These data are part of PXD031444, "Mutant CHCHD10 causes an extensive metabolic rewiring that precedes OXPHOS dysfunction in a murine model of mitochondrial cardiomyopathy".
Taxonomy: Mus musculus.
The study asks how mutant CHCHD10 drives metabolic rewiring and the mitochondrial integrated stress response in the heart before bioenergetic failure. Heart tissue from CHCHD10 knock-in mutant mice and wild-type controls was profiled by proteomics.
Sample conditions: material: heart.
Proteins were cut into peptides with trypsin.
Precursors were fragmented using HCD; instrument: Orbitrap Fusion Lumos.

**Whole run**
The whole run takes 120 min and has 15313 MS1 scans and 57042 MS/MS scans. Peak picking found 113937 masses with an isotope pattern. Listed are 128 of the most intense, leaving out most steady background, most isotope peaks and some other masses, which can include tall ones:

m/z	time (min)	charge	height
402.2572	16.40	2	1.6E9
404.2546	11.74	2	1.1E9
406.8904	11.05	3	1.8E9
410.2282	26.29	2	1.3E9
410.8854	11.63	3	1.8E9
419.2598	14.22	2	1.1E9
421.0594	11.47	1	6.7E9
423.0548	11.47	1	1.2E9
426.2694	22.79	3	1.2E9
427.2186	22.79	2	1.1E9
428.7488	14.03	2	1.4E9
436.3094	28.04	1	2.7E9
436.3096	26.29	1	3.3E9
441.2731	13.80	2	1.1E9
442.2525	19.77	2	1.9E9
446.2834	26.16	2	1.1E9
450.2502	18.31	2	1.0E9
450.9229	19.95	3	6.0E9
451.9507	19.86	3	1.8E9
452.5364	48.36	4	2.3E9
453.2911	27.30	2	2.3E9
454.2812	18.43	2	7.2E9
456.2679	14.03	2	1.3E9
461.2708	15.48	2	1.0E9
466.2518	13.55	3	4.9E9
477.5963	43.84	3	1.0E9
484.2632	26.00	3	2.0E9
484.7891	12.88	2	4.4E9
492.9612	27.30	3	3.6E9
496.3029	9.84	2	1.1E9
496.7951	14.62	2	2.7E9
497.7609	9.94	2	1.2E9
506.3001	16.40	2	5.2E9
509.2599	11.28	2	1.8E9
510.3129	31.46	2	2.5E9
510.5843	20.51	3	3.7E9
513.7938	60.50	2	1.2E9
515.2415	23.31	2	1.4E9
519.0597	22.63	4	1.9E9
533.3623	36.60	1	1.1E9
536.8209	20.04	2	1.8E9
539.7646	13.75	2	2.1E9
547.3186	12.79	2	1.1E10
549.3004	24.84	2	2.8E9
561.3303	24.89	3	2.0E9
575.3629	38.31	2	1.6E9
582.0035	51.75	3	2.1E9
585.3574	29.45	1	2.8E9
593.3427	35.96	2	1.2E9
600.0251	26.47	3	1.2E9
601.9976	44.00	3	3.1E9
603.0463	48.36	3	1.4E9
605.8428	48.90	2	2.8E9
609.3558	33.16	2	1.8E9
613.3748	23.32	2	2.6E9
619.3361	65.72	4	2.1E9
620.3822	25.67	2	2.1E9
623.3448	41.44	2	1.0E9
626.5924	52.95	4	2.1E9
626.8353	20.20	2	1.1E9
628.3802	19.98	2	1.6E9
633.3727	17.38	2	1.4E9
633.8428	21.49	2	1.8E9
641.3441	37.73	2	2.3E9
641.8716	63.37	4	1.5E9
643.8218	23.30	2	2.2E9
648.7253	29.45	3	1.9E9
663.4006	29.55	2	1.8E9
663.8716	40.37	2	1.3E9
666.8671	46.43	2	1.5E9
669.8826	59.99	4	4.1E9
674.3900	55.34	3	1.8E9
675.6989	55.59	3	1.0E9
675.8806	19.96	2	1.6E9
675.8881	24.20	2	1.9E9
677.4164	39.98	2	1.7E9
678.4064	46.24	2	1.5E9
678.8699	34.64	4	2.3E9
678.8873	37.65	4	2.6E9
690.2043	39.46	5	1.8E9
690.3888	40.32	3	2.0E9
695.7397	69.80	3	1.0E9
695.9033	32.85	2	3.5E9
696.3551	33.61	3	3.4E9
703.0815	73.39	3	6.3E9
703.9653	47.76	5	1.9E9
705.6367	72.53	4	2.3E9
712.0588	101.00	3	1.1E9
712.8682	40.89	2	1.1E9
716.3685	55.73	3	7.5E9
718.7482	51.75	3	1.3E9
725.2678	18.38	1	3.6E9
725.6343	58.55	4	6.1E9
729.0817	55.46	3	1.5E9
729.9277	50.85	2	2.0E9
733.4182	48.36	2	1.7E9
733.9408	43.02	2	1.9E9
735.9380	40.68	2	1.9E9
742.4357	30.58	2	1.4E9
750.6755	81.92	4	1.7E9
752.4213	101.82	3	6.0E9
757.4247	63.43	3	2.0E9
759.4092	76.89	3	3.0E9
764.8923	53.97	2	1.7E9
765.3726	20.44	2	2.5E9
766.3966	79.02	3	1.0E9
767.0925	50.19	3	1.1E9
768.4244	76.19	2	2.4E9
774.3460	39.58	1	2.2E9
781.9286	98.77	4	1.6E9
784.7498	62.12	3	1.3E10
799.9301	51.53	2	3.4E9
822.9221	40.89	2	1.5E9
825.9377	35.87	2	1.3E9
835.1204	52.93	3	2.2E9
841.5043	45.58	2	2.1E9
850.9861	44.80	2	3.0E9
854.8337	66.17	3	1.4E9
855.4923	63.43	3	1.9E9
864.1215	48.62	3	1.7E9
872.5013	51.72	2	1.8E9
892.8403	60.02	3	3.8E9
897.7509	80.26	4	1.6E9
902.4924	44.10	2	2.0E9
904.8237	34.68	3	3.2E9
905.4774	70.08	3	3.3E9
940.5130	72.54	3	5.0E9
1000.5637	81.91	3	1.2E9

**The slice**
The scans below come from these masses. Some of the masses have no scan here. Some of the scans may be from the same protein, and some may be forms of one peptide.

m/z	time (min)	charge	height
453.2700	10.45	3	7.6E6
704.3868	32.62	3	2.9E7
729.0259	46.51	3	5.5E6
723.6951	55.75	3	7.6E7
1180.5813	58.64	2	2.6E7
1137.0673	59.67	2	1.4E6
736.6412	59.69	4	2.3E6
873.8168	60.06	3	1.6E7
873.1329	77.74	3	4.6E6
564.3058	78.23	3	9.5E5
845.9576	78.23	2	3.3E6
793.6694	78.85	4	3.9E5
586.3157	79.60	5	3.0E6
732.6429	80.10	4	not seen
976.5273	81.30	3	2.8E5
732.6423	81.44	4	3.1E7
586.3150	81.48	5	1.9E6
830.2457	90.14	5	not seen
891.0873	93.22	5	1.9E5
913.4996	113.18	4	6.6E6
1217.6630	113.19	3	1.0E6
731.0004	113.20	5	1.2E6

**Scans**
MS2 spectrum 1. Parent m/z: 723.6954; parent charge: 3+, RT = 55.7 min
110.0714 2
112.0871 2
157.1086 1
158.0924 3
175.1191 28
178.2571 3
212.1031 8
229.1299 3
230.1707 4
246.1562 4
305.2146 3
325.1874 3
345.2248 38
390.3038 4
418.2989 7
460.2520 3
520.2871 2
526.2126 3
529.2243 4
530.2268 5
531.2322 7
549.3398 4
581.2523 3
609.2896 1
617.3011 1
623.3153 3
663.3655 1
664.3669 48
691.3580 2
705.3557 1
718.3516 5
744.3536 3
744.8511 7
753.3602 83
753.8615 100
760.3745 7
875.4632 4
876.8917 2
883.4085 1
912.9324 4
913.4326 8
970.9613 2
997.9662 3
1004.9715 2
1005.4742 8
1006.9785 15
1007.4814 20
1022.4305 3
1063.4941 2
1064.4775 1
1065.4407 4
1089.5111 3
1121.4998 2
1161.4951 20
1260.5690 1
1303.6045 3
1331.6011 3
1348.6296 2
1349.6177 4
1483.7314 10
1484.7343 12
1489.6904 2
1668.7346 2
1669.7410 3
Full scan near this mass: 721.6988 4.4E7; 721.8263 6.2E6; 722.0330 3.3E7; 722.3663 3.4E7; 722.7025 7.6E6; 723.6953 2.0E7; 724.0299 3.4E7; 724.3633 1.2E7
What it could be: no peptide assigned

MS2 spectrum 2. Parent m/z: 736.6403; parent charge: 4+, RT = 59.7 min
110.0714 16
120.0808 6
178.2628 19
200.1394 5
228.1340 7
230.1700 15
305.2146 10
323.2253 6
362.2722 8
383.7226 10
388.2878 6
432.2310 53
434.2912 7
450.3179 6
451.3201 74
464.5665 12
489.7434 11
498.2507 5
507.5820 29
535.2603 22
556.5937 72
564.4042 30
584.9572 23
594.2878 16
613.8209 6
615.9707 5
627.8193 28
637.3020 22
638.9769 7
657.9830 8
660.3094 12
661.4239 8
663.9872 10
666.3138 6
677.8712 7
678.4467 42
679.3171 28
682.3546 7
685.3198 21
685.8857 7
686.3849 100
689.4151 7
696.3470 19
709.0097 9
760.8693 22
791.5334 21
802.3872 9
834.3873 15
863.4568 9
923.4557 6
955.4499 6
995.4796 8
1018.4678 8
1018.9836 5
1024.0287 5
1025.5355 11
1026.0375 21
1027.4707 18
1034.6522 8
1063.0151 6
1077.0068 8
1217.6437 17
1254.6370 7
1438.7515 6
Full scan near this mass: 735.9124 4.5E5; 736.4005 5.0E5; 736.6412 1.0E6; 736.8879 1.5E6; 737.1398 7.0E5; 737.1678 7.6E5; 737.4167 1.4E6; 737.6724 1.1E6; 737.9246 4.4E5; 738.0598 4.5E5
What it could be:
1. [TMTpro]-TREGN[Deamidated]DLYHEM[Oxidation]IESGVINLK[TMTpro]	90%
From: ATP synthase F(1) complex catalytic subunit beta, mitochondrial (Atp5f1b, P56480)
Assigned peaks:
110.0714 16 imm. H
120.0808 6 ?
178.2628 19 ?
200.1394 5 int IN-CO
228.1340 7 int IN
230.1700 15 ?
305.2146 10 whole tag
323.2253 6 ?
362.2722 8 ?
383.7226 10 ?
388.2878 6 ?
432.2310 53 b5^2+
434.2912 7 y1-NH3
450.3179 6 ?
451.3201 74 y1
464.5665 12 b9^3+
489.7434 11 b6^2+
498.2507 5 ?
507.5820 29 b10^3+
535.2603 22 ?
556.5937 72 b11^3+
564.4042 30 y2
584.9572 23 ?
594.2878 16 b12^3+
613.8209 6 ?
615.9707 5 ?
627.8193 28 b8^2+
637.3020 22 b13^3+
638.9769 7 ?
657.9830 8 ?
660.3094 12 ?
661.4239 8 y3-NH3
663.9872 10 ?
666.3138 6 b14^3+
677.8712 7 ?
678.4467 42 y3
679.3171 28 ?
682.3546 7 ?
685.3198 21 b15^3+
685.8857 7 ?
686.3849 100 ?
689.4151 7 ?
696.3470 19 b9^2+
709.0097 9 ?
760.8693 22 b10^2+
791.5334 21 y4
802.3872 9 ?
834.3873 15 b11^2+
863.4568 9 b5
923.4557 6 ?
955.4499 6 b13^2+
995.4796 8 ?
1018.4678 8 b15-H2O^2+
1018.9836 5 ?
1024.0287 5 ?
1025.5355 11 ?
1026.0375 21 ?
1027.4707 18 b15^2+
1034.6522 8 y7
1063.0151 6 ?
1077.0068 8 b16^2+
1217.6437 17 ?
1254.6370 7 b8
1438.7515 6 ?

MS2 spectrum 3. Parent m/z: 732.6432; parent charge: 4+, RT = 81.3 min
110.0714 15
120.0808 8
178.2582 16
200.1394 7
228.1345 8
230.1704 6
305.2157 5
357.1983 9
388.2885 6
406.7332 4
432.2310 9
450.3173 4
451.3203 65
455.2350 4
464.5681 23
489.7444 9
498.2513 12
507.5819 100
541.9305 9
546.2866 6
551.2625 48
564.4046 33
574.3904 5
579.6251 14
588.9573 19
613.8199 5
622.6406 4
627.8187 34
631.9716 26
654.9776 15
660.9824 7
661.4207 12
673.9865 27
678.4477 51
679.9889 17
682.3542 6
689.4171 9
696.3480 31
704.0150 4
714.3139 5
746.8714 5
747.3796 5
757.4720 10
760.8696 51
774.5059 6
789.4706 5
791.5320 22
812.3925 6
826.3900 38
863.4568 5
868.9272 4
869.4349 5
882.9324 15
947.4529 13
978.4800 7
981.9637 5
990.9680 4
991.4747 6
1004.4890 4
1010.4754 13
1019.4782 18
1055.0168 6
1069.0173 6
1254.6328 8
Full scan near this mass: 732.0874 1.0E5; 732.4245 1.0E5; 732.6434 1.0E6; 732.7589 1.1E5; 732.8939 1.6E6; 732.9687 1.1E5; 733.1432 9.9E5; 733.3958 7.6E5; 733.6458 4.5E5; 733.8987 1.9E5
Against scan 2, the neutral mass is about 15.99 Da lighter. Recurring here: scan 2's b9^2+, b9^3+, b10^2+, b10^3+, y1, y2, y3 and y4. Moved by the same mass, divided by the ion's charge: that scan's b11^2+ to 826.39, b11^3+ to 551.26, b12^3+ to 588.96, b13^2+ to 947.45, b13^3+ to 631.97.
What it could be:
1. [TMTpro]-TREGN[Deamidated]DLYHEMIESGVINLK[TMTpro]	95%
From: ATP synthase F(1) complex catalytic subunit beta, mitochondrial (Atp5f1b, P56480)
Assigned peaks:
110.0714 15 imm. H
120.0808 8 ?
178.2582 16 ?
200.1394 7 int IN-CO
228.1345 8 int IN
230.1704 6 ?
305.2157 5 whole tag
357.1983 9 ?
388.2885 6 ?
406.7332 4 ?
432.2310 9 b5^2+
450.3173 4 ?
451.3203 65 y1
455.2350 4 ?
464.5681 23 b9^3+
489.7444 9 b6^2+
498.2513 12 ?
507.5819 100 b10^3+
541.9305 9 ?
546.2866 6 b7^2+
551.2625 48 b11^3+
564.4046 33 y2
574.3904 5 ?
579.6251 14 ?
588.9573 19 b12^3+
613.8199 5 ?
622.6406 4 ?
627.8187 34 b8^2+
631.9716 26 b13^3+
654.9776 15 ?
660.9824 7 b14^3+
661.4207 12 y3-NH3
673.9865 27 ?
678.4477 51 y3
679.9889 17 b15^3+
682.3542 6 ?
689.4171 9 ?
696.3480 31 b9^2+
704.0150 4 ?
714.3139 5 ?
746.8714 5 ?
747.3796 5 ?
757.4720 10 ?
760.8696 51 b10^2+
774.5059 6 y4-NH3
789.4706 5 ?
791.5320 22 y4
812.3925 6 ?
826.3900 38 b11^2+
863.4568 5 b5
868.9272 4 ?
869.4349 5 ?
882.9324 15 b12^2+
947.4529 13 b13^2+
978.4800 7 b6
981.9637 5 b14-H2O^2+
990.9680 4 b14^2+
991.4747 6 b14^2+ isotope
1004.4890 4 ?
1010.4754 13 b15-H2O^2+
1019.4782 18 b15^2+
1055.0168 6 ?
1069.0173 6 b16^2+
1254.6328 8 b8

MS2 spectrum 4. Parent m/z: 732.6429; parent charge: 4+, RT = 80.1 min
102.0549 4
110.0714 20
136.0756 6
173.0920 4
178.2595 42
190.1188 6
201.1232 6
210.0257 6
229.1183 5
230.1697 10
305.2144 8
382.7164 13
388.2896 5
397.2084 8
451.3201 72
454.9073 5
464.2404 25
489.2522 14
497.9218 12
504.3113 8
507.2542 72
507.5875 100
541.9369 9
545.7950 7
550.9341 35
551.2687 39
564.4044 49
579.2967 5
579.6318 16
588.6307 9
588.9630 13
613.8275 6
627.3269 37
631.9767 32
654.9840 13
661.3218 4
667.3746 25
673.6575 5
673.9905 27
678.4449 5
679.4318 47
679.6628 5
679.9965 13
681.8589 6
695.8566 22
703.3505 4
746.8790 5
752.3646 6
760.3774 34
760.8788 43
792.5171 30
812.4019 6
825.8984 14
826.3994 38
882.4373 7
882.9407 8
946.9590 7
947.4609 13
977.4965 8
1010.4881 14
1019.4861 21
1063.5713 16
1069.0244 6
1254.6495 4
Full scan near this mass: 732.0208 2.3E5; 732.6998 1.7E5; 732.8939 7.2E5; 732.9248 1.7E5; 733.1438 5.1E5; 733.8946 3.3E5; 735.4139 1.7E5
What it could be:
1. [TMTpro]-TREGNDLYHEMIESGVIN[Deamidated]LK[TMTpro]	98%
From: ATP synthase F(1) complex catalytic subunit beta, mitochondrial (Atp5f1b, P56480)
Assigned peaks:
102.0549 4 imm. E
110.0714 20 imm. H
136.0756 6 imm. Y
173.0920 4 ?
178.2595 42 ?
190.1188 6 ?
201.1232 6 int DL-CO
210.0257 6 ?
229.1183 5 int DL
230.1697 10 ?
305.2144 8 whole tag
382.7164 13 ?
388.2896 5 ?
397.2084 8 ?
451.3201 72 y1
454.9073 5 ?
464.2404 25 b9^3+
489.2522 14 b6^2+
497.9218 12 ?
504.3113 8 ?
507.2542 72 b10^3+
507.5875 100 b10^3+ isotope
541.9369 9 ?
545.7950 7 b7^2+
550.9341 35 b11^3+
551.2687 39 b11^3+ isotope
564.4044 49 y2
579.2967 5 ?
579.6318 16 ?
588.6307 9 b12^3+
588.9630 13 b12^3+ isotope
613.8275 6 ?
627.3269 37 b8^2+
631.9767 32 ?
654.9840 13 ?
661.3218 4 ?
667.3746 25 ?
673.6575 5 ?
673.9905 27 ?
678.4449 5 ?
679.4318 47 y3
679.6628 5 b15^3+
679.9965 13 ?
681.8589 6 ?
695.8566 22 b9^2+
703.3505 4 ?
746.8790 5 ?
752.3646 6 ?
760.3774 34 b10^2+
760.8788 43 b10^2+ isotope
792.5171 30 y4
812.4019 6 ?
825.8984 14 b11^2+
826.3994 38 ?
882.4373 7 b12^2+
882.9407 8 b12^2+ isotope
946.9590 7 b13^2+
947.4609 13 b13^2+ isotope
977.4965 8 b6
1010.4881 14 ?
1019.4861 21 ?
1063.5713 16 ?
1069.0244 6 ?
1254.6495 4 ?

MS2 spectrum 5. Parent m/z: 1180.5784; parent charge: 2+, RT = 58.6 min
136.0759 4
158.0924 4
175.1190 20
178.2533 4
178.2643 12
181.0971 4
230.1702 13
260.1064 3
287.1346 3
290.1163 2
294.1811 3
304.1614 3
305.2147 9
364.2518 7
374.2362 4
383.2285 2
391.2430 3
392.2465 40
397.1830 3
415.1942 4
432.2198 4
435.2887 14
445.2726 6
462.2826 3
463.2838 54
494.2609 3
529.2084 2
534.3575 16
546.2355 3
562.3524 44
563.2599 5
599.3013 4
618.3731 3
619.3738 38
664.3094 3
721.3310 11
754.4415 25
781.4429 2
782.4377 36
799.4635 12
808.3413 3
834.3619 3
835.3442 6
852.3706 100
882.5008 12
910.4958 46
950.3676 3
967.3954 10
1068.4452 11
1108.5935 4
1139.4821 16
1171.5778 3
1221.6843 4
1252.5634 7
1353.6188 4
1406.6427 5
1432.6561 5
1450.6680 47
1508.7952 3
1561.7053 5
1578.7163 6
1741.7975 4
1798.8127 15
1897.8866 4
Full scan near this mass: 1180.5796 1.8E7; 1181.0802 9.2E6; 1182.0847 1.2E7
What it could be:
1. [TMTpro]-SAVGYQPTLATDMGTMQER	99%
From: ATP synthase F(1) complex catalytic subunit beta, mitochondrial (Atp5f1b, P56480)
Assigned peaks:
136.0759 4 imm. Y
158.0924 4 y1-NH3
175.1190 20 y1
178.2533 4 ?
178.2643 12 ?
181.0971 4 ?
230.1702 13 ?
260.1064 3 int MQ
287.1346 3 y2-NH3
290.1163 2 int MGT
294.1811 3 ?
304.1614 3 y2
305.2147 9 whole tag
364.2518 7 a1
374.2362 4 ?
383.2285 2 int PTLA
391.2430 3 ?
392.2465 40 b1
397.1830 3 ?
415.1942 4 y3-NH3
432.2198 4 y3
435.2887 14 a2
445.2726 6 b2-H2O
462.2826 3 ?
463.2838 54 b2
494.2609 3 ?
529.2084 2 ?
534.3575 16 a3
546.2355 3 y4-NH3
562.3524 44 b3
563.2599 5 y4
599.3013 4 int PTLATD
618.3731 3 ?
619.3738 38 b4
664.3094 3 y5
721.3310 11 y6
754.4415 25 a5
781.4429 2 ?
782.4377 36 b5
799.4635 12 ?
808.3413 3 ?
834.3619 3 y7-H2O
835.3442 6 y7-NH3
852.3706 100 y7
882.5008 12 a6
910.4958 46 b6
950.3676 3 y8-NH3
967.3954 10 y8
1068.4452 11 y9
1108.5935 4 b8
1139.4821 16 y10
1171.5778 3 prec-H2O^2+
1221.6843 4 b9
1252.5634 7 y11
1353.6188 4 y12
1406.6427 5 ?
1432.6561 5 y13-H2O
1450.6680 47 y13
1508.7952 3 b12
1561.7053 5 y14-NH3
1578.7163 6 y14
1741.7975 4 y15
1798.8127 15 y16
1897.8866 4 y17

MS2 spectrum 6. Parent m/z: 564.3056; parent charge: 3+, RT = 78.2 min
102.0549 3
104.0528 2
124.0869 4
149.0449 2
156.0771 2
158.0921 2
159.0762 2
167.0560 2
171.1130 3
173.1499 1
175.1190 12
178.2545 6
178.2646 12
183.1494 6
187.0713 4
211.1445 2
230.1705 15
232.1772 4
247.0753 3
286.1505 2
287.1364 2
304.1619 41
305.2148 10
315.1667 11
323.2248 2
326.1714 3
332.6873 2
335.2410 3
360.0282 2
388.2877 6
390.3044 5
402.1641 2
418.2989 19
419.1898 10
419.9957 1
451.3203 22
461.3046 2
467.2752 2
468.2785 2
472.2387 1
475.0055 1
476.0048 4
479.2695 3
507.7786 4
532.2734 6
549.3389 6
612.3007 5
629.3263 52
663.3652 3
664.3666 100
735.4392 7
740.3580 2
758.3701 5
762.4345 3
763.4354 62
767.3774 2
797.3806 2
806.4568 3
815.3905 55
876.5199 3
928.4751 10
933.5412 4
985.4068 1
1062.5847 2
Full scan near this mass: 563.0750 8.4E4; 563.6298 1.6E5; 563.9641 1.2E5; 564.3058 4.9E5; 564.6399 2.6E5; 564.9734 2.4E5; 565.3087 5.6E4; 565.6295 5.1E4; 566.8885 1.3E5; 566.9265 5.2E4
What it could be:
1. [TMTpro]-IMN[Deamidated]VIGEPIDER	99%
From: ATP synthase F(1) complex catalytic subunit beta, mitochondrial (Atp5f1b, P56480)
Assigned peaks:
102.0549 3 imm. E
104.0528 2 imm. M
124.0869 4 ?
149.0449 2 ?
156.0771 2 ?
158.0921 2 y1-NH3
159.0762 2 int GE-CO
167.0560 2 ?
171.1130 3 int IG
173.1499 1 ?
175.1190 12 y1
178.2545 6 ?
178.2646 12 ?
183.1494 6 int PI-CO
187.0713 4 int GE
211.1445 2 int PI
230.1705 15 ?
232.1772 4 ?
247.0753 3 int MN[Deamidated]
286.1505 2 y2-H2O
287.1364 2 y2-NH3
304.1619 41 y2
305.2148 10 whole tag
315.1667 11 y5^2+
323.2248 2 ?
326.1714 3 int PID
332.6873 2 ?
335.2410 3 ?
360.0282 2 ?
388.2877 6 ?
390.3044 5 a1
402.1641 2 y3-NH3
418.2989 19 b1
419.1898 10 y3
419.9957 1 ?
451.3203 22 ?
461.3046 2 ?
467.2752 2 ?
468.2785 2 ?
472.2387 1 ?
475.0055 1 ?
476.0048 4 ?
479.2695 3 ?
507.7786 4 ?
532.2734 6 y4
549.3389 6 b2
612.3007 5 y5-NH3
629.3263 52 y5
663.3652 3 ?
664.3666 100 b3
735.4392 7 a4
740.3580 2 y6-H2O
758.3701 5 y6
762.4345 3 ?
763.4354 62 b4
767.3774 2 ?
797.3806 2 y7-H2O
806.4568 3 ?
815.3905 55 y7
876.5199 3 b5
928.4751 10 y8
933.5412 4 b6
985.4068 1 ?
1062.5847 2 b7

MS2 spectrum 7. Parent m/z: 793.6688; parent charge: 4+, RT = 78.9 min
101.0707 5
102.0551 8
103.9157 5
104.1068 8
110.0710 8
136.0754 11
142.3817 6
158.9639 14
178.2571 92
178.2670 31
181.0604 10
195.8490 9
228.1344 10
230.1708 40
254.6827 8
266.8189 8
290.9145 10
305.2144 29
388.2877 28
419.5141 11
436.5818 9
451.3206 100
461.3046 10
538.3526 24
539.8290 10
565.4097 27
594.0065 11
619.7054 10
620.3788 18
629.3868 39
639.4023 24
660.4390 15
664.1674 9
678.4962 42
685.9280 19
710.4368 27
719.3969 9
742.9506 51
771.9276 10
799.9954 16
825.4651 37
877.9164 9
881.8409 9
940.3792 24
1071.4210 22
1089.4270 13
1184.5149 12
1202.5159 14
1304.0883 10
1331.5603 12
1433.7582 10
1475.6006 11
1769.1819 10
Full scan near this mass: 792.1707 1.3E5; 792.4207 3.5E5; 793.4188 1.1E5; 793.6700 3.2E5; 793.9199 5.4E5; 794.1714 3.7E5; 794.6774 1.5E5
What it could be:
1. EGNDLYHEMIESGVINLK[TMTpro]DATSK[TMTpro]	99%
From: ATP synthase F(1) complex catalytic subunit beta, mitochondrial (Atp5f1b, P56480)
Assigned peaks:
101.0707 5 ?
102.0551 8 a1
103.9157 5 ?
104.1068 8 ?
110.0710 8 imm. H
136.0754 11 imm. Y
142.3817 6 ?
158.9639 14 ?
178.2571 92 ?
178.2670 31 ?
181.0604 10 ?
195.8490 9 ?
228.1344 10 int IN
230.1708 40 ?
254.6827 8 ?
266.8189 8 ?
290.9145 10 ?
305.2144 29 whole tag
388.2877 28 ?
419.5141 11 ?
436.5818 9 ?
451.3206 100 y1
461.3046 10 ?
538.3526 24 y2
539.8290 10 ?
565.4097 27 ?
594.0065 11 ?
619.7054 10 ?
620.3788 18 y6-H2O^2+
629.3868 39 y6^2+
639.4023 24 y3
660.4390 15 int NLK[TMTpro]
664.1674 9 ?
678.4962 42 ?
685.9280 19 y7^2+
710.4368 27 y4
719.3969 9 ?
742.9506 51 y8^2+
771.9276 10 ?
799.9954 16 ?
825.4651 37 y5
877.9164 9 ?
881.8409 9 ?
940.3792 24 b8-H2O
1071.4210 22 b9-H2O
1089.4270 13 b9
1184.5149 12 b10-H2O
1202.5159 14 b10
1304.0883 10 ?
1331.5603 12 b11
1433.7582 10 ?
1475.6006 11 b13
1769.1819 10 ?

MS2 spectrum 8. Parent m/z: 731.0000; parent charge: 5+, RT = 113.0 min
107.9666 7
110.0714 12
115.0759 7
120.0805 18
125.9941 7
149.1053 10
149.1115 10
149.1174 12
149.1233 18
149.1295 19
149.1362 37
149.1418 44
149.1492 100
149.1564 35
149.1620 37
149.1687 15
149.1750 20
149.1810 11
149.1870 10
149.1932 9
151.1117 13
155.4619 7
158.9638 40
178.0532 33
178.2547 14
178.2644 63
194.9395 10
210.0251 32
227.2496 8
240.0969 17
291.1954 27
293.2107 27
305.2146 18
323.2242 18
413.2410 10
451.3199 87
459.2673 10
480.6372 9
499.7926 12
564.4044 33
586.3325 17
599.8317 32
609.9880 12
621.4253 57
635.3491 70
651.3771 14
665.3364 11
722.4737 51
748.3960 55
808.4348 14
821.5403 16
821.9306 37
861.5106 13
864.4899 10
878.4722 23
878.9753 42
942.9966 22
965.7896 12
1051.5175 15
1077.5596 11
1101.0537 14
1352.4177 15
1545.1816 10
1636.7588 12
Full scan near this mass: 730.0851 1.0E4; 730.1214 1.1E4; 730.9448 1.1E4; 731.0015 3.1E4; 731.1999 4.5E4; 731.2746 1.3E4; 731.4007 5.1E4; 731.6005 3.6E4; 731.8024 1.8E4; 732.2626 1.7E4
What it could be:
1. [TMTpro]-QFAPIHAEAPEFIEM[Oxidation]SVEQEILVTGIK[TMTpro]	99%
From: ATP synthase F(1) complex catalytic subunit beta, mitochondrial (Atp5f1b, P56480)
Assigned peaks:
107.9666 7 ?
110.0714 12 imm. H
115.0759 7 ?
120.0805 18 imm. F
125.9941 7 ?
149.1053 10 ?
149.1115 10 ?
149.1174 12 ?
149.1233 18 ?
149.1295 19 ?
149.1362 37 ?
149.1418 44 ?
149.1492 100 ?
149.1564 35 ?
149.1620 37 ?
149.1687 15 ?
149.1750 20 ?
149.1810 11 ?
149.1870 10 ?
149.1932 9 ?
151.1117 13 ?
155.4619 7 ?
158.9638 40 ?
178.0532 33 ?
178.2547 14 ?
178.2644 63 ?
194.9395 10 ?
210.0251 32 ?
227.2496 8 ?
240.0969 17 ?
291.1954 27 ?
293.2107 27 ?
305.2146 18 whole tag
323.2242 18 ?
413.2410 10 ?
451.3199 87 y1
459.2673 10 ?
480.6372 9 ?
499.7926 12 b6^2+
564.4044 33 y2
586.3325 17 ?
599.8317 32 b8^2+
609.9880 12 ?
621.4253 57 y3
635.3491 70 b9^2+
651.3771 14 b3
665.3364 11 ?
722.4737 51 y4
748.3960 55 b11^2+
808.4348 14 ?
821.5403 16 y5
821.9306 37 b12^2+
861.5106 13 b5
864.4899 10 ?
878.4722 23 b13^2+
878.9753 42 b13^2+ isotope
942.9966 22 b14^2+
965.7896 12 ?
1051.5175 15 b16-NH3^2+
1077.5596 11 ?
1101.0537 14 b17-NH3^2+
1352.4177 15 ?
1545.1816 10 ?
1636.7588 12 ?

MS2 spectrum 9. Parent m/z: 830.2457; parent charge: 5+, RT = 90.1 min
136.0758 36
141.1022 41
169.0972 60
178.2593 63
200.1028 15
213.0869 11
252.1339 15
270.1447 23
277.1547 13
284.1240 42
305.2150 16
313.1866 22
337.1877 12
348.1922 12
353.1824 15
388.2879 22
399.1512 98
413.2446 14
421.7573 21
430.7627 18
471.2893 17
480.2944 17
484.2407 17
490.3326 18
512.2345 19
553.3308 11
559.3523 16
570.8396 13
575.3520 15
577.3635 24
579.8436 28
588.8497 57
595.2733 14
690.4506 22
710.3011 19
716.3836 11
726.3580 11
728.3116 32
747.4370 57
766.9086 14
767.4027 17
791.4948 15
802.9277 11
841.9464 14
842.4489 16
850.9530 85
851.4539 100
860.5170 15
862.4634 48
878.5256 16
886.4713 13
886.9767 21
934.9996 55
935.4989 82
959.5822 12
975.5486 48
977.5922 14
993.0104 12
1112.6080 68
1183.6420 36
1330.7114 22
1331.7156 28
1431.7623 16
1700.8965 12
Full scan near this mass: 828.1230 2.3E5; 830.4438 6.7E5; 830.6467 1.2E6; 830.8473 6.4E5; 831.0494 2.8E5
What it could be:
1. K[TMTpro]GSITSVQAIYVPADDLTDPAPATTFAHLDATTVLSR	95%
From: ATP synthase F(1) complex catalytic subunit beta, mitochondrial (Atp5f1b, P56480)
Assigned peaks:
136.0758 36 imm. Y
141.1022 41 int PA-CO
169.0972 60 int PA
178.2593 63 ?
200.1028 15 int QA
213.0869 11 int DP
252.1339 15 int PAT-H2O
270.1447 23 int PAT
277.1547 13 int IY
284.1240 42 int PAD
305.2150 16 whole tag
313.1866 22 int QAI
337.1877 12 int PAPA
348.1922 12 int AIY
353.1824 15 ?
388.2879 22 ?
399.1512 98 int PADD
413.2446 14 ?
421.7573 21 ?
430.7627 18 b6-H2O^2+
471.2893 17 ?
480.2944 17 b7-H2O^2+
484.2407 17 ?
490.3326 18 b2
512.2345 19 int PADDL
553.3308 11 b8^2+
559.3523 16 b3-H2O
570.8396 13 ?
575.3520 15 y5
577.3635 24 b3
579.8436 28 b9-H2O^2+
588.8497 57 b9^2+
595.2733 14 ?
690.4506 22 b4
710.3011 19 ?
716.3836 11 y13^2+
726.3580 11 ?
728.3116 32 ?
747.4370 57 y7
766.9086 14 y14^2+
767.4027 17 ?
791.4948 15 b5
802.9277 11 ?
841.9464 14 y16-H2O^2+
842.4489 16 y16-H2O^2+ isotope
850.9530 85 y16^2+
851.4539 100 y16^2+ isotope
860.5170 15 ?
862.4634 48 y8
878.5256 16 b6
886.4713 13 y17^2+
886.9767 21 y17^2+ isotope
934.9996 55 y18^2+
935.4989 82 y18^2+ isotope
959.5822 12 b7-H2O
975.5486 48 y9
977.5922 14 b7
993.0104 12 ?
1112.6080 68 y10
1183.6420 36 y11
1330.7114 22 y12
1331.7156 28 y12 isotope
1431.7623 16 y13
1700.8965 12 y16

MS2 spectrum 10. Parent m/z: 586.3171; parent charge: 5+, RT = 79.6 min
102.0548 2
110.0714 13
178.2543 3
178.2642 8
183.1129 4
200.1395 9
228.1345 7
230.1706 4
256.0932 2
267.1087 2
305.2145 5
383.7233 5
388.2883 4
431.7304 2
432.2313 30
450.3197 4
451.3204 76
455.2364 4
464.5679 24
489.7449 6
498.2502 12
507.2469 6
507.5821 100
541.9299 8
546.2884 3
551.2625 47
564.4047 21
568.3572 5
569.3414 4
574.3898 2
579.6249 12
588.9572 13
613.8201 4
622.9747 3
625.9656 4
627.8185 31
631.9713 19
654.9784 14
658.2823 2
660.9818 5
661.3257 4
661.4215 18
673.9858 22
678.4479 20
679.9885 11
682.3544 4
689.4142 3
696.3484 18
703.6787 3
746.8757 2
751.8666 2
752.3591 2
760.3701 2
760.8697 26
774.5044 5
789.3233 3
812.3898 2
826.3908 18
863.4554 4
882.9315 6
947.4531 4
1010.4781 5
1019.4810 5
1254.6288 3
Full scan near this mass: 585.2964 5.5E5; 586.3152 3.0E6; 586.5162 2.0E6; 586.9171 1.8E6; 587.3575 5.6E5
The same neutral mass as scan 3, at another charge, but 2 min earlier. Recurring here: that scan's b13^2+, b13^3+, b14^3+, b15^2+, b15^3+, y1, y2 and y3.
What it could be:
1. [TMTpro]-TREGN[Deamidated]DLYHEMIESGVINLK[TMTpro]	95%
From: ATP synthase F(1) complex catalytic subunit beta, mitochondrial (Atp5f1b, P56480)
Assigned peaks:
102.0548 2 imm. E
110.0714 13 imm. H
178.2543 3 ?
178.2642 8 ?
183.1129 4 ?
200.1395 9 int IN-CO
228.1345 7 int IN
230.1706 4 ?
256.0932 2 ?
267.1087 2 int HE
305.2145 5 whole tag
383.7233 5 ?
388.2883 4 ?
431.7304 2 ?
432.2313 30 b5^2+
450.3197 4 ?
451.3204 76 y1
455.2364 4 ?
464.5679 24 b9^3+
489.7449 6 b6^2+
498.2502 12 ?
507.2469 6 ?
507.5821 100 b10^3+
541.9299 8 ?
546.2884 3 b7^2+
551.2625 47 b11^3+
564.4047 21 y2
568.3572 5 ?
569.3414 4 ?
574.3898 2 ?
579.6249 12 ?
588.9572 13 b12^3+
613.8201 4 ?
622.9747 3 ?
625.9656 4 ?
627.8185 31 b8^2+
631.9713 19 b13^3+
654.9784 14 ?
658.2823 2 ?
660.9818 5 b14^3+
661.3257 4 ?
661.4215 18 y3-NH3
673.9858 22 ?
678.4479 20 y3
679.9885 11 b15^3+
682.3544 4 ?
689.4142 3 ?
696.3484 18 b9^2+
703.6787 3 ?
746.8757 2 ?
751.8666 2 b10-H2O^2+
752.3591 2 b10-NH3^2+
760.3701 2 ?
760.8697 26 b10^2+
774.5044 5 y4-NH3
789.3233 3 ?
812.3898 2 ?
826.3908 18 b11^2+
863.4554 4 b5
882.9315 6 b12^2+
947.4531 4 b13^2+
1010.4781 5 b15-H2O^2+
1019.4810 5 b15^2+
1254.6288 3 b8

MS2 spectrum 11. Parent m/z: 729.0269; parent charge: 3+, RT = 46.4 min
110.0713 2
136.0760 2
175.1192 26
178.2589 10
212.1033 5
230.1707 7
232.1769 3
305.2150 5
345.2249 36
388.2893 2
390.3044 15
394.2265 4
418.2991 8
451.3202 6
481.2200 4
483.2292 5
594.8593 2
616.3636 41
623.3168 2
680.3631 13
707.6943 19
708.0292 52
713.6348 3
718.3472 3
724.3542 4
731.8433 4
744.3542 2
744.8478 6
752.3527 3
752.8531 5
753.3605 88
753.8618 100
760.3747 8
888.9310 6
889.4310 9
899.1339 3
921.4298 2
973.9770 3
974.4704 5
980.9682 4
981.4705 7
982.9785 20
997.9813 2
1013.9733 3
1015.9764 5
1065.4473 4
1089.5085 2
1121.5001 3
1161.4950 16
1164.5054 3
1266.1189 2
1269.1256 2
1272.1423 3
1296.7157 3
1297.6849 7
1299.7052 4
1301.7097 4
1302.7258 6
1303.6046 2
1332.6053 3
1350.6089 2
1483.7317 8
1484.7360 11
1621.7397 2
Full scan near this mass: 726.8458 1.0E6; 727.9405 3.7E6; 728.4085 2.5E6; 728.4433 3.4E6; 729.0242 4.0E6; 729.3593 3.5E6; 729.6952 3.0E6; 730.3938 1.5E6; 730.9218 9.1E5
What it could be:
1. [TMTpro]-IM[Oxidation]DPNIVGNEHYDVAR, carrying a sodium ion in place of a proton (+21.982 Da) at an undetermined site	40%
From: ATP synthase F(1) complex catalytic subunit beta, mitochondrial (Atp5f1b, P56480), if the peptide is right
Assigned peaks:
110.0713 2 imm. H
136.0760 2 imm. Y
175.1192 26 y1
178.2589 10 ?
212.1033 5 ?
230.1707 7 ?
232.1769 3 ?
305.2150 5 whole tag
345.2249 36 y3
388.2893 2 ?
390.3044 15 a1
394.2265 4 ?
418.2991 8 b1
451.3202 6 ?
481.2200 4 ?
483.2292 5 ?
594.8593 2 ?
616.3636 41 b3-CH4SO
623.3168 2 y5
680.3631 13 b3
707.6943 19 prec-CH4SO^3+
708.0292 52 ?
713.6348 3 ?
718.3472 3 ?
724.3542 4 ?
731.8433 4 ?
744.3542 2 y13-H2O^2+
744.8478 6 y13-NH3^2+
752.3527 3 ?
752.8531 5 ?
753.3605 88 y13^2+
753.8618 100 y13^2+ isotope
760.3747 8 y6
888.9310 6 ?
889.4310 9 ?
899.1339 3 ?
921.4298 2 ?
973.9770 3 ?
974.4704 5 ?
980.9682 4 ?
981.4705 7 ?
982.9785 20 ?
997.9813 2 ?
1013.9733 3 ?
1015.9764 5 ?
1065.4473 4 y9-NH3
1089.5085 2 ?
1121.5001 3 ?
1161.4950 16 ?
1164.5054 3 y10-NH3
1266.1189 2 ?
1269.1256 2 ?
1272.1423 3 ?
1296.7157 3 ?
1297.6849 7 ?
1299.7052 4 ?
1301.7097 4 ?
1302.7258 6 ?
1303.6046 2 ?
1332.6053 3 ?
1350.6089 2 ?
1483.7317 8 ?
1484.7360 11 ?
1621.7397 2 ?

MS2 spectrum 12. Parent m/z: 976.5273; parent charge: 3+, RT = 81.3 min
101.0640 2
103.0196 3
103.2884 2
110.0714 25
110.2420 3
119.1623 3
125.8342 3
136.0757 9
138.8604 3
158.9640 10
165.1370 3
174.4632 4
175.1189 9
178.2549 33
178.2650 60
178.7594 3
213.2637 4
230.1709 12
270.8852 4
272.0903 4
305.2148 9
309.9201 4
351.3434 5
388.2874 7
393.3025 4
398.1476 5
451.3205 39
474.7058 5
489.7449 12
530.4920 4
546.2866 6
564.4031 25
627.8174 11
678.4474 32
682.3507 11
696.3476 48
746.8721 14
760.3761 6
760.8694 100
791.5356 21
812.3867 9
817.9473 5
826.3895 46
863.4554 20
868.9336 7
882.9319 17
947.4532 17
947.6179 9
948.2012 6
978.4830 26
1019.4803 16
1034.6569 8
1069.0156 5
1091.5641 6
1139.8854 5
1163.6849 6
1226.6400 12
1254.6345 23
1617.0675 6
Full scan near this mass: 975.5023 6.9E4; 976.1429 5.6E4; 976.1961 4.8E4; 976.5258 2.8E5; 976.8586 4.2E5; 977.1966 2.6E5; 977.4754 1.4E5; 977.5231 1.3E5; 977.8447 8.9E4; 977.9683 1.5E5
Same neutral mass as scan 10, in a different charge state, but 2 min later. Shared peaks include scan 10's b10^2+, b11^2+, b12^2+, b13^2+, b15^2+, y1, y2 and y3.
What it could be:
1. [TMTpro]-TREGN[Deamidated]DLYHEMIESGVINLK[TMTpro]	85%
From: ATP synthase F(1) complex catalytic subunit beta, mitochondrial (Atp5f1b, P56480)
Assigned peaks:
101.0640 2 ?
103.0196 3 ?
103.2884 2 ?
110.0714 25 imm. H
110.2420 3 ?
119.1623 3 ?
125.8342 3 ?
136.0757 9 imm. Y
138.8604 3 ?
158.9640 10 ?
165.1370 3 ?
174.4632 4 ?
175.1189 9 ?
178.2549 33 ?
178.2650 60 ?
178.7594 3 ?
213.2637 4 ?
230.1709 12 ?
270.8852 4 ?
272.0903 4 ?
305.2148 9 whole tag
309.9201 4 ?
351.3434 5 ?
388.2874 7 ?
393.3025 4 ?
398.1476 5 int HEM
451.3205 39 y1
474.7058 5 ?
489.7449 12 b6^2+
530.4920 4 ?
546.2866 6 b7^2+
564.4031 25 y2
627.8174 11 b8^2+
678.4474 32 y3
682.3507 11 ?
696.3476 48 b9^2+
746.8721 14 ?
760.3761 6 ?
760.8694 100 b10^2+
791.5356 21 y4
812.3867 9 ?
817.9473 5 ?
826.3895 46 b11^2+
863.4554 20 b5
868.9336 7 ?
882.9319 17 b12^2+
947.4532 17 b13^2+
947.6179 9 y6
948.2012 6 ?
978.4830 26 b6
1019.4803 16 b15^2+
1034.6569 8 y7
1069.0156 5 b16^2+
1091.5641 6 b7
1139.8854 5 ?
1163.6849 6 ?
1226.6400 12 a8
1254.6345 23 b8
1617.0675 6 ?

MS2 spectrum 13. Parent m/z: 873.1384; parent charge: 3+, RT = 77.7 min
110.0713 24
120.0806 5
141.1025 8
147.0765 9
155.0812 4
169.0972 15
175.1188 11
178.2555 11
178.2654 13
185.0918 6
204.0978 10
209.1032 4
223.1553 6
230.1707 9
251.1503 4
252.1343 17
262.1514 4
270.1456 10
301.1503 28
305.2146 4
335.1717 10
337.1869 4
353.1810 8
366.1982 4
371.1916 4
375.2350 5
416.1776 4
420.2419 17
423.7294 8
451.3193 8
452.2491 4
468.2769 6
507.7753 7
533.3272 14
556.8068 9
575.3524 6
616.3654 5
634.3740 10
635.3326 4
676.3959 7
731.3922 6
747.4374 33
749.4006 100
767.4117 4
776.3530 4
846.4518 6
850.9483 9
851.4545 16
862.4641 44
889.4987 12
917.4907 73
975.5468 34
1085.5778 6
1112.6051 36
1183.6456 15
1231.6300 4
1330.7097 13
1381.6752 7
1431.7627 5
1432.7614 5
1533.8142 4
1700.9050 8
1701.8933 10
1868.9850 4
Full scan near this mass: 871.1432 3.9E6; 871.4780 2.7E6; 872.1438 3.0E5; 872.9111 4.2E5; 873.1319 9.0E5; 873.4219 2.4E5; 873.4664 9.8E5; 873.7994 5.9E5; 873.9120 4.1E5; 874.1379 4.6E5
Relative to scan 9, the neutral mass is about 1529.80 Da lighter. Shared peaks include that scan's y8, y9, y10, y11, y12, y13, y16 and y16^2+.
What it could be:
1. [TMTpro]-DLTDPAPATTFAHLDATTVLSR	90%
From: ATP synthase F(1) complex catalytic subunit beta, mitochondrial (Atp5f1b, P56480)
Assigned peaks:
110.0713 24 imm. H
120.0806 5 imm. F
141.1025 8 int PA-CO
147.0765 9 ?
155.0812 4 ?
169.0972 15 int PA
175.1188 11 y1
178.2555 11 ?
178.2654 13 ?
185.0918 6 ?
204.0978 10 ?
209.1032 4 int AH
223.1553 6 int HL-CO
230.1707 9 ?
251.1503 4 int HL
252.1343 17 int PAT-H2O
262.1514 4 y2
270.1456 10 int PAT
301.1503 28 ?
305.2146 4 whole tag
335.1717 10 ?
337.1869 4 int PAPA
353.1810 8 ?
366.1982 4 ?
371.1916 4 int PATT
375.2350 5 y3
416.1776 4 ?
420.2419 17 b1
423.7294 8 ?
451.3193 8 ?
452.2491 4 ?
468.2769 6 ?
507.7753 7 ?
533.3272 14 b2
556.8068 9 y10^2+
575.3524 6 y5
616.3654 5 b3-H2O
634.3740 10 b3
635.3326 4 ?
676.3959 7 y6
731.3922 6 b4-H2O
747.4374 33 y7
749.4006 100 b4
767.4117 4 ?
776.3530 4 ?
846.4518 6 b5
850.9483 9 y16^2+
851.4545 16 y16^2+ isotope
862.4641 44 y8
889.4987 12 a6
917.4907 73 b6
975.5468 34 y9
1085.5778 6 b8
1112.6051 36 y10
1183.6456 15 y11
1231.6300 4 ?
1330.7097 13 y12
1381.6752 7 ?
1431.7627 5 y13
1432.7614 5 y13 isotope
1533.8142 4 ?
1700.9050 8 y16
1701.8933 10 ?
1868.9850 4 y18

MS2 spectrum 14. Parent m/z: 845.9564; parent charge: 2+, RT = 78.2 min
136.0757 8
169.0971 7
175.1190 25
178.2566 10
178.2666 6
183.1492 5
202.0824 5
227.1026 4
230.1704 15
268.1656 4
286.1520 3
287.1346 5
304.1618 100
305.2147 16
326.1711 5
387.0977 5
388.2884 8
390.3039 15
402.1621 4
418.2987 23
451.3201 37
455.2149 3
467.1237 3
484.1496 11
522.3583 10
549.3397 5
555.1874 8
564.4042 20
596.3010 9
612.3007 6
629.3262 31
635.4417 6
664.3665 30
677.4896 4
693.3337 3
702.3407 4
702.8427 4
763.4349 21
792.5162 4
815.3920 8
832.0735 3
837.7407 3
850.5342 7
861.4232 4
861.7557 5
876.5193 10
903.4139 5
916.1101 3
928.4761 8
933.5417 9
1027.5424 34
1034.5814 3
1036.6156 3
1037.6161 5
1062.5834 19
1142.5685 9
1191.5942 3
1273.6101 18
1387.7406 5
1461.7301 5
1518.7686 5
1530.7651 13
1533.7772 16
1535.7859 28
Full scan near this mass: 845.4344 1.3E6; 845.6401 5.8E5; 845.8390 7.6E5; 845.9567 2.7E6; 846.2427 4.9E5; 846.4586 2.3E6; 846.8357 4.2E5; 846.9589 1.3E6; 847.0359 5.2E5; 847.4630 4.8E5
Same neutral mass as scan 6, at another charge and at about the same time. The peaks in common include that scan's b5, b6, b7, y1, y2, y5, y7 and y8.
What it could be:
1. [TMTpro]-IMN[Deamidated]VIGEPIDER	99%
From: ATP synthase F(1) complex catalytic subunit beta, mitochondrial (Atp5f1b, P56480)
Assigned peaks:
136.0757 8 ?
169.0971 7 ?
175.1190 25 y1
178.2566 10 ?
178.2666 6 ?
183.1492 5 ?
202.0824 5 ?
227.1026 4 int EP
230.1704 15 ?
268.1656 4 ?
286.1520 3 y2-H2O
287.1346 5 y2-NH3
304.1618 100 y2
305.2147 16 whole tag
326.1711 5 int PID
387.0977 5 ?
388.2884 8 ?
390.3039 15 a1
402.1621 4 y3-NH3
418.2987 23 b1
451.3201 37 ?
455.2149 3 int EPID
467.1237 3 ?
484.1496 11 ?
522.3583 10 ?
549.3397 5 b2
555.1874 8 ?
564.4042 20 ?
596.3010 9 ?
612.3007 6 y5-NH3
629.3262 31 y5
635.4417 6 ?
664.3665 30 b3
677.4896 4 ?
693.3337 3 ?
702.3407 4 ?
702.8427 4 ?
763.4349 21 b4
792.5162 4 ?
815.3920 8 y7
832.0735 3 ?
837.7407 3 ?
850.5342 7 ?
861.4232 4 ?
861.7557 5 ?
876.5193 10 b5
903.4139 5 ?
916.1101 3 ?
928.4761 8 y8
933.5417 9 b6
1027.5424 34 y9
1034.5814 3 a7
1036.6156 3 ?
1037.6161 5 ?
1062.5834 19 b7
1142.5685 9 y10
1191.5942 3 ?
1273.6101 18 y11
1387.7406 5 b10
1461.7301 5 ?
1518.7686 5 ?
1530.7651 13 ?
1533.7772 16 ?
1535.7859 28 ?

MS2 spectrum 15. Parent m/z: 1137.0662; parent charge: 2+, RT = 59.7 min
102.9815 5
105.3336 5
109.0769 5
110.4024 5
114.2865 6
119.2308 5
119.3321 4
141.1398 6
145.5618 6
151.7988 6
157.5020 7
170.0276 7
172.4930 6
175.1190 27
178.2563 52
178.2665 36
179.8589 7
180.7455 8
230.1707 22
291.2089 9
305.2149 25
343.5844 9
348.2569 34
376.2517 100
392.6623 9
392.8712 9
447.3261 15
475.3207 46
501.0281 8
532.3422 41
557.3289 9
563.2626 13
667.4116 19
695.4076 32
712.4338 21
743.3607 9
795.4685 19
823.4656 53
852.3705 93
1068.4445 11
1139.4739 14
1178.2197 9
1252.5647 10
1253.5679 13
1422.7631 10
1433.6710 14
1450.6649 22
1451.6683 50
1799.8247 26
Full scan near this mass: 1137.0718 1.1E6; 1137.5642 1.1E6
Compared with scan 5, this peptide measures about 87.02 Da lighter. Shared peaks include that scan's y1, y4, y7, y9, y10, y11 and y13. Moved by the same mass: scan 5's b2 to 376.25 (b1 here), b3 to 475.32 (b2 here), b4 to 532.34 (b3 here), b5 to 695.41 (b4 here), b6 to 823.47 (b5 here).
What it could be:
1. [TMTpro]-AVGYQPTLATDMGTMQER	99%
From: ATP synthase F(1) complex catalytic subunit beta, mitochondrial (Atp5f1b, P56480)
Assigned peaks:
102.9815 5 ?
105.3336 5 ?
109.0769 5 ?
110.4024 5 ?
114.2865 6 ?
119.2308 5 ?
119.3321 4 ?
141.1398 6 ?
145.5618 6 ?
151.7988 6 ?
157.5020 7 ?
170.0276 7 ?
172.4930 6 ?
175.1190 27 y1
178.2563 52 ?
178.2665 36 ?
179.8589 7 ?
180.7455 8 ?
230.1707 22 ?
291.2089 9 ?
305.2149 25 whole tag
343.5844 9 ?
348.2569 34 a1
376.2517 100 b1
392.6623 9 ?
392.8712 9 ?
447.3261 15 a2
475.3207 46 b2
501.0281 8 ?
532.3422 41 b3
557.3289 9 ?
563.2626 13 y4
667.4116 19 a4
695.4076 32 b4
712.4338 21 ?
743.3607 9 ?
795.4685 19 a5
823.4656 53 b5
852.3705 93 y7
1068.4445 11 y9
1139.4739 14 y10
1178.2197 9 ?
1252.5647 10 y11
1253.5679 13 y11 isotope
1422.7631 10 ?
1433.6710 14 ?
1450.6649 22 y13
1451.6683 50 ?
1799.8247 26 ?

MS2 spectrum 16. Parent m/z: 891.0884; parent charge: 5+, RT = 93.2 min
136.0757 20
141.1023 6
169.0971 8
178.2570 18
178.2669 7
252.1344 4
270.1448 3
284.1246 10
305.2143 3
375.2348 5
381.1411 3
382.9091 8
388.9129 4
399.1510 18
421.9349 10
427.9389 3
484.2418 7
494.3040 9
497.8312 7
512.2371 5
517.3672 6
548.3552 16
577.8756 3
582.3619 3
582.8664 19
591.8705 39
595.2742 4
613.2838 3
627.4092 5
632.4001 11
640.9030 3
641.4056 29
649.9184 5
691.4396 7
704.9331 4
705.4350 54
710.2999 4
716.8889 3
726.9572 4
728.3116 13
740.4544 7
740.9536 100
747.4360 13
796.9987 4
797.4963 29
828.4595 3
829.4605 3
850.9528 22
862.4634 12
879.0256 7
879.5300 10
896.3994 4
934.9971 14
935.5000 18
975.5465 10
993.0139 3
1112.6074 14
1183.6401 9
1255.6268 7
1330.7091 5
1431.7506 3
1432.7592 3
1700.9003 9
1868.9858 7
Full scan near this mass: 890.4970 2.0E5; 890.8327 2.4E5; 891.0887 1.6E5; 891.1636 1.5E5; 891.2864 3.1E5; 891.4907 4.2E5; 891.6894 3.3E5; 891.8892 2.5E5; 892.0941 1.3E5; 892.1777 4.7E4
Relative to scan 9, the neutral mass is about 304.21 Da heavier. The peaks in common include scan 9's y9, y10, y11, y12, y13, y16, y16^2+ and y18^2+. Shifted by that mass, divided by the ion's charge: scan 9's b8^2+ to 705.44, b9^2+ to 740.95.
What it could be:
1. [TMTpro]-K[TMTpro]GSITSVQAIYVPADDLTDPAPATTFAHLDATTVLSR	99%
From: ATP synthase F(1) complex catalytic subunit beta, mitochondrial (Atp5f1b, P56480)
Assigned peaks:
136.0757 20 imm. Y
141.1023 6 int PA-CO
169.0971 8 int PA
178.2570 18 ?
178.2669 7 ?
252.1344 4 int PAT-H2O
270.1448 3 int PAT
284.1246 10 int PAD
305.2143 3 whole tag
375.2348 5 y3
381.1411 3 ?
382.9091 8 ?
388.9129 4 ?
399.1510 18 int PADD
421.9349 10 ?
427.9389 3 ?
484.2418 7 ?
494.3040 9 ?
497.8312 7 b4^2+
512.2371 5 int PADDL
517.3672 6 ?
548.3552 16 b5^2+
577.8756 3 ?
582.3619 3 ?
582.8664 19 b6-H2O^2+
591.8705 39 b6^2+
595.2742 4 ?
613.2838 3 int PADDLT
627.4092 5 ?
632.4001 11 b7-H2O^2+
640.9030 3 ?
641.4056 29 b7^2+
649.9184 5 ?
691.4396 7 ?
704.9331 4 ?
705.4350 54 b8^2+
710.2999 4 ?
716.8889 3 ?
726.9572 4 ?
728.3116 13 ?
740.4544 7 ?
740.9536 100 b9^2+
747.4360 13 y7
796.9987 4 ?
797.4963 29 b10^2+
828.4595 3 ?
829.4605 3 ?
850.9528 22 y16^2+
862.4634 12 y8
879.0256 7 b11^2+
879.5300 10 b11^2+ isotope
896.3994 4 ?
934.9971 14 y18^2+
935.5000 18 y18^2+ isotope
975.5465 10 y9
993.0139 3 ?
1112.6074 14 y10
1183.6401 9 y11
1255.6268 7 ?
1330.7091 5 y12
1431.7506 3 y13
1432.7592 3 y13 isotope
1700.9003 9 y16
1868.9858 7 y18

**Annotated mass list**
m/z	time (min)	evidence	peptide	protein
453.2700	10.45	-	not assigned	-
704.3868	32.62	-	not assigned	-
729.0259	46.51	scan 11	[TMTpro]-IM[Oxidation]DPNIVGNEHYDVAR and a sodium ion in place of a proton (+21.982 Da), position not fixed by the fragments (only a guess)	Atp5f1b, if the peptide is right
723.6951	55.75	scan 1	not assigned	-
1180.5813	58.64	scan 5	[TMTpro]-SAVGYQPTLATDMGTMQER	Atp5f1b
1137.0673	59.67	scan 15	[TMTpro]-AVGYQPTLATDMGTMQER	Atp5f1b
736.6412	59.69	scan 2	[TMTpro]-TREGN[Deamidated]DLYHEM[Oxidation]IESGVINLK[TMTpro]	Atp5f1b
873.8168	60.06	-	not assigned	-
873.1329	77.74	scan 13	[TMTpro]-DLTDPAPATTFAHLDATTVLSR	Atp5f1b
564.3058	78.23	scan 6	[TMTpro]-IMN[Deamidated]VIGEPIDER	Atp5f1b
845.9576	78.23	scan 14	[TMTpro]-IMN[Deamidated]VIGEPIDER	Atp5f1b
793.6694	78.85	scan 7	EGNDLYHEMIESGVINLK[TMTpro]DATSK[TMTpro]	Atp5f1b
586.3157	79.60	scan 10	[TMTpro]-TREGN[Deamidated]DLYHEMIESGVINLK[TMTpro]	Atp5f1b
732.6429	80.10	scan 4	[TMTpro]-TREGNDLYHEMIESGVIN[Deamidated]LK[TMTpro]	Atp5f1b
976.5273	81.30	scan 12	[TMTpro]-TREGN[Deamidated]DLYHEMIESGVINLK[TMTpro]	Atp5f1b
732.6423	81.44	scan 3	[TMTpro]-TREGN[Deamidated]DLYHEMIESGVINLK[TMTpro]	Atp5f1b
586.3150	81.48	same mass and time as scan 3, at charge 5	[TMTpro]-TREGN[Deamidated]DLYHEMIESGVINLK[TMTpro]	Atp5f1b
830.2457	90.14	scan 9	K[TMTpro]GSITSVQAIYVPADDLTDPAPATTFAHLDATTVLSR	Atp5f1b
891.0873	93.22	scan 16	[TMTpro]-K[TMTpro]GSITSVQAIYVPADDLTDPAPATTFAHLDATTVLSR	Atp5f1b
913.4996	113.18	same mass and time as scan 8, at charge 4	[TMTpro]-QFAPIHAEAPEFIEM[Oxidation]SVEQEILVTGIK[TMTpro]	Atp5f1b
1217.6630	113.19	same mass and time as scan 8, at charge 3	[TMTpro]-QFAPIHAEAPEFIEM[Oxidation]SVEQEILVTGIK[TMTpro]	Atp5f1b
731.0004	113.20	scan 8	[TMTpro]-QFAPIHAEAPEFIEM[Oxidation]SVEQEILVTGIK[TMTpro]	Atp5f1b

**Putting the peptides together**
- Scans 2, 3, 4, 5, 6, 7, 8, 9, 10, 12, 13, 14, 15 and 16: 8 peptides of ATP synthase F(1) complex catalytic subunit beta, mitochondrial (Atp5f1b, P56480). These scans cover residues 144-155, 162-188, 240-264, 327-345 and 351-387 of its 529 residues. Scan 11 may belong here too.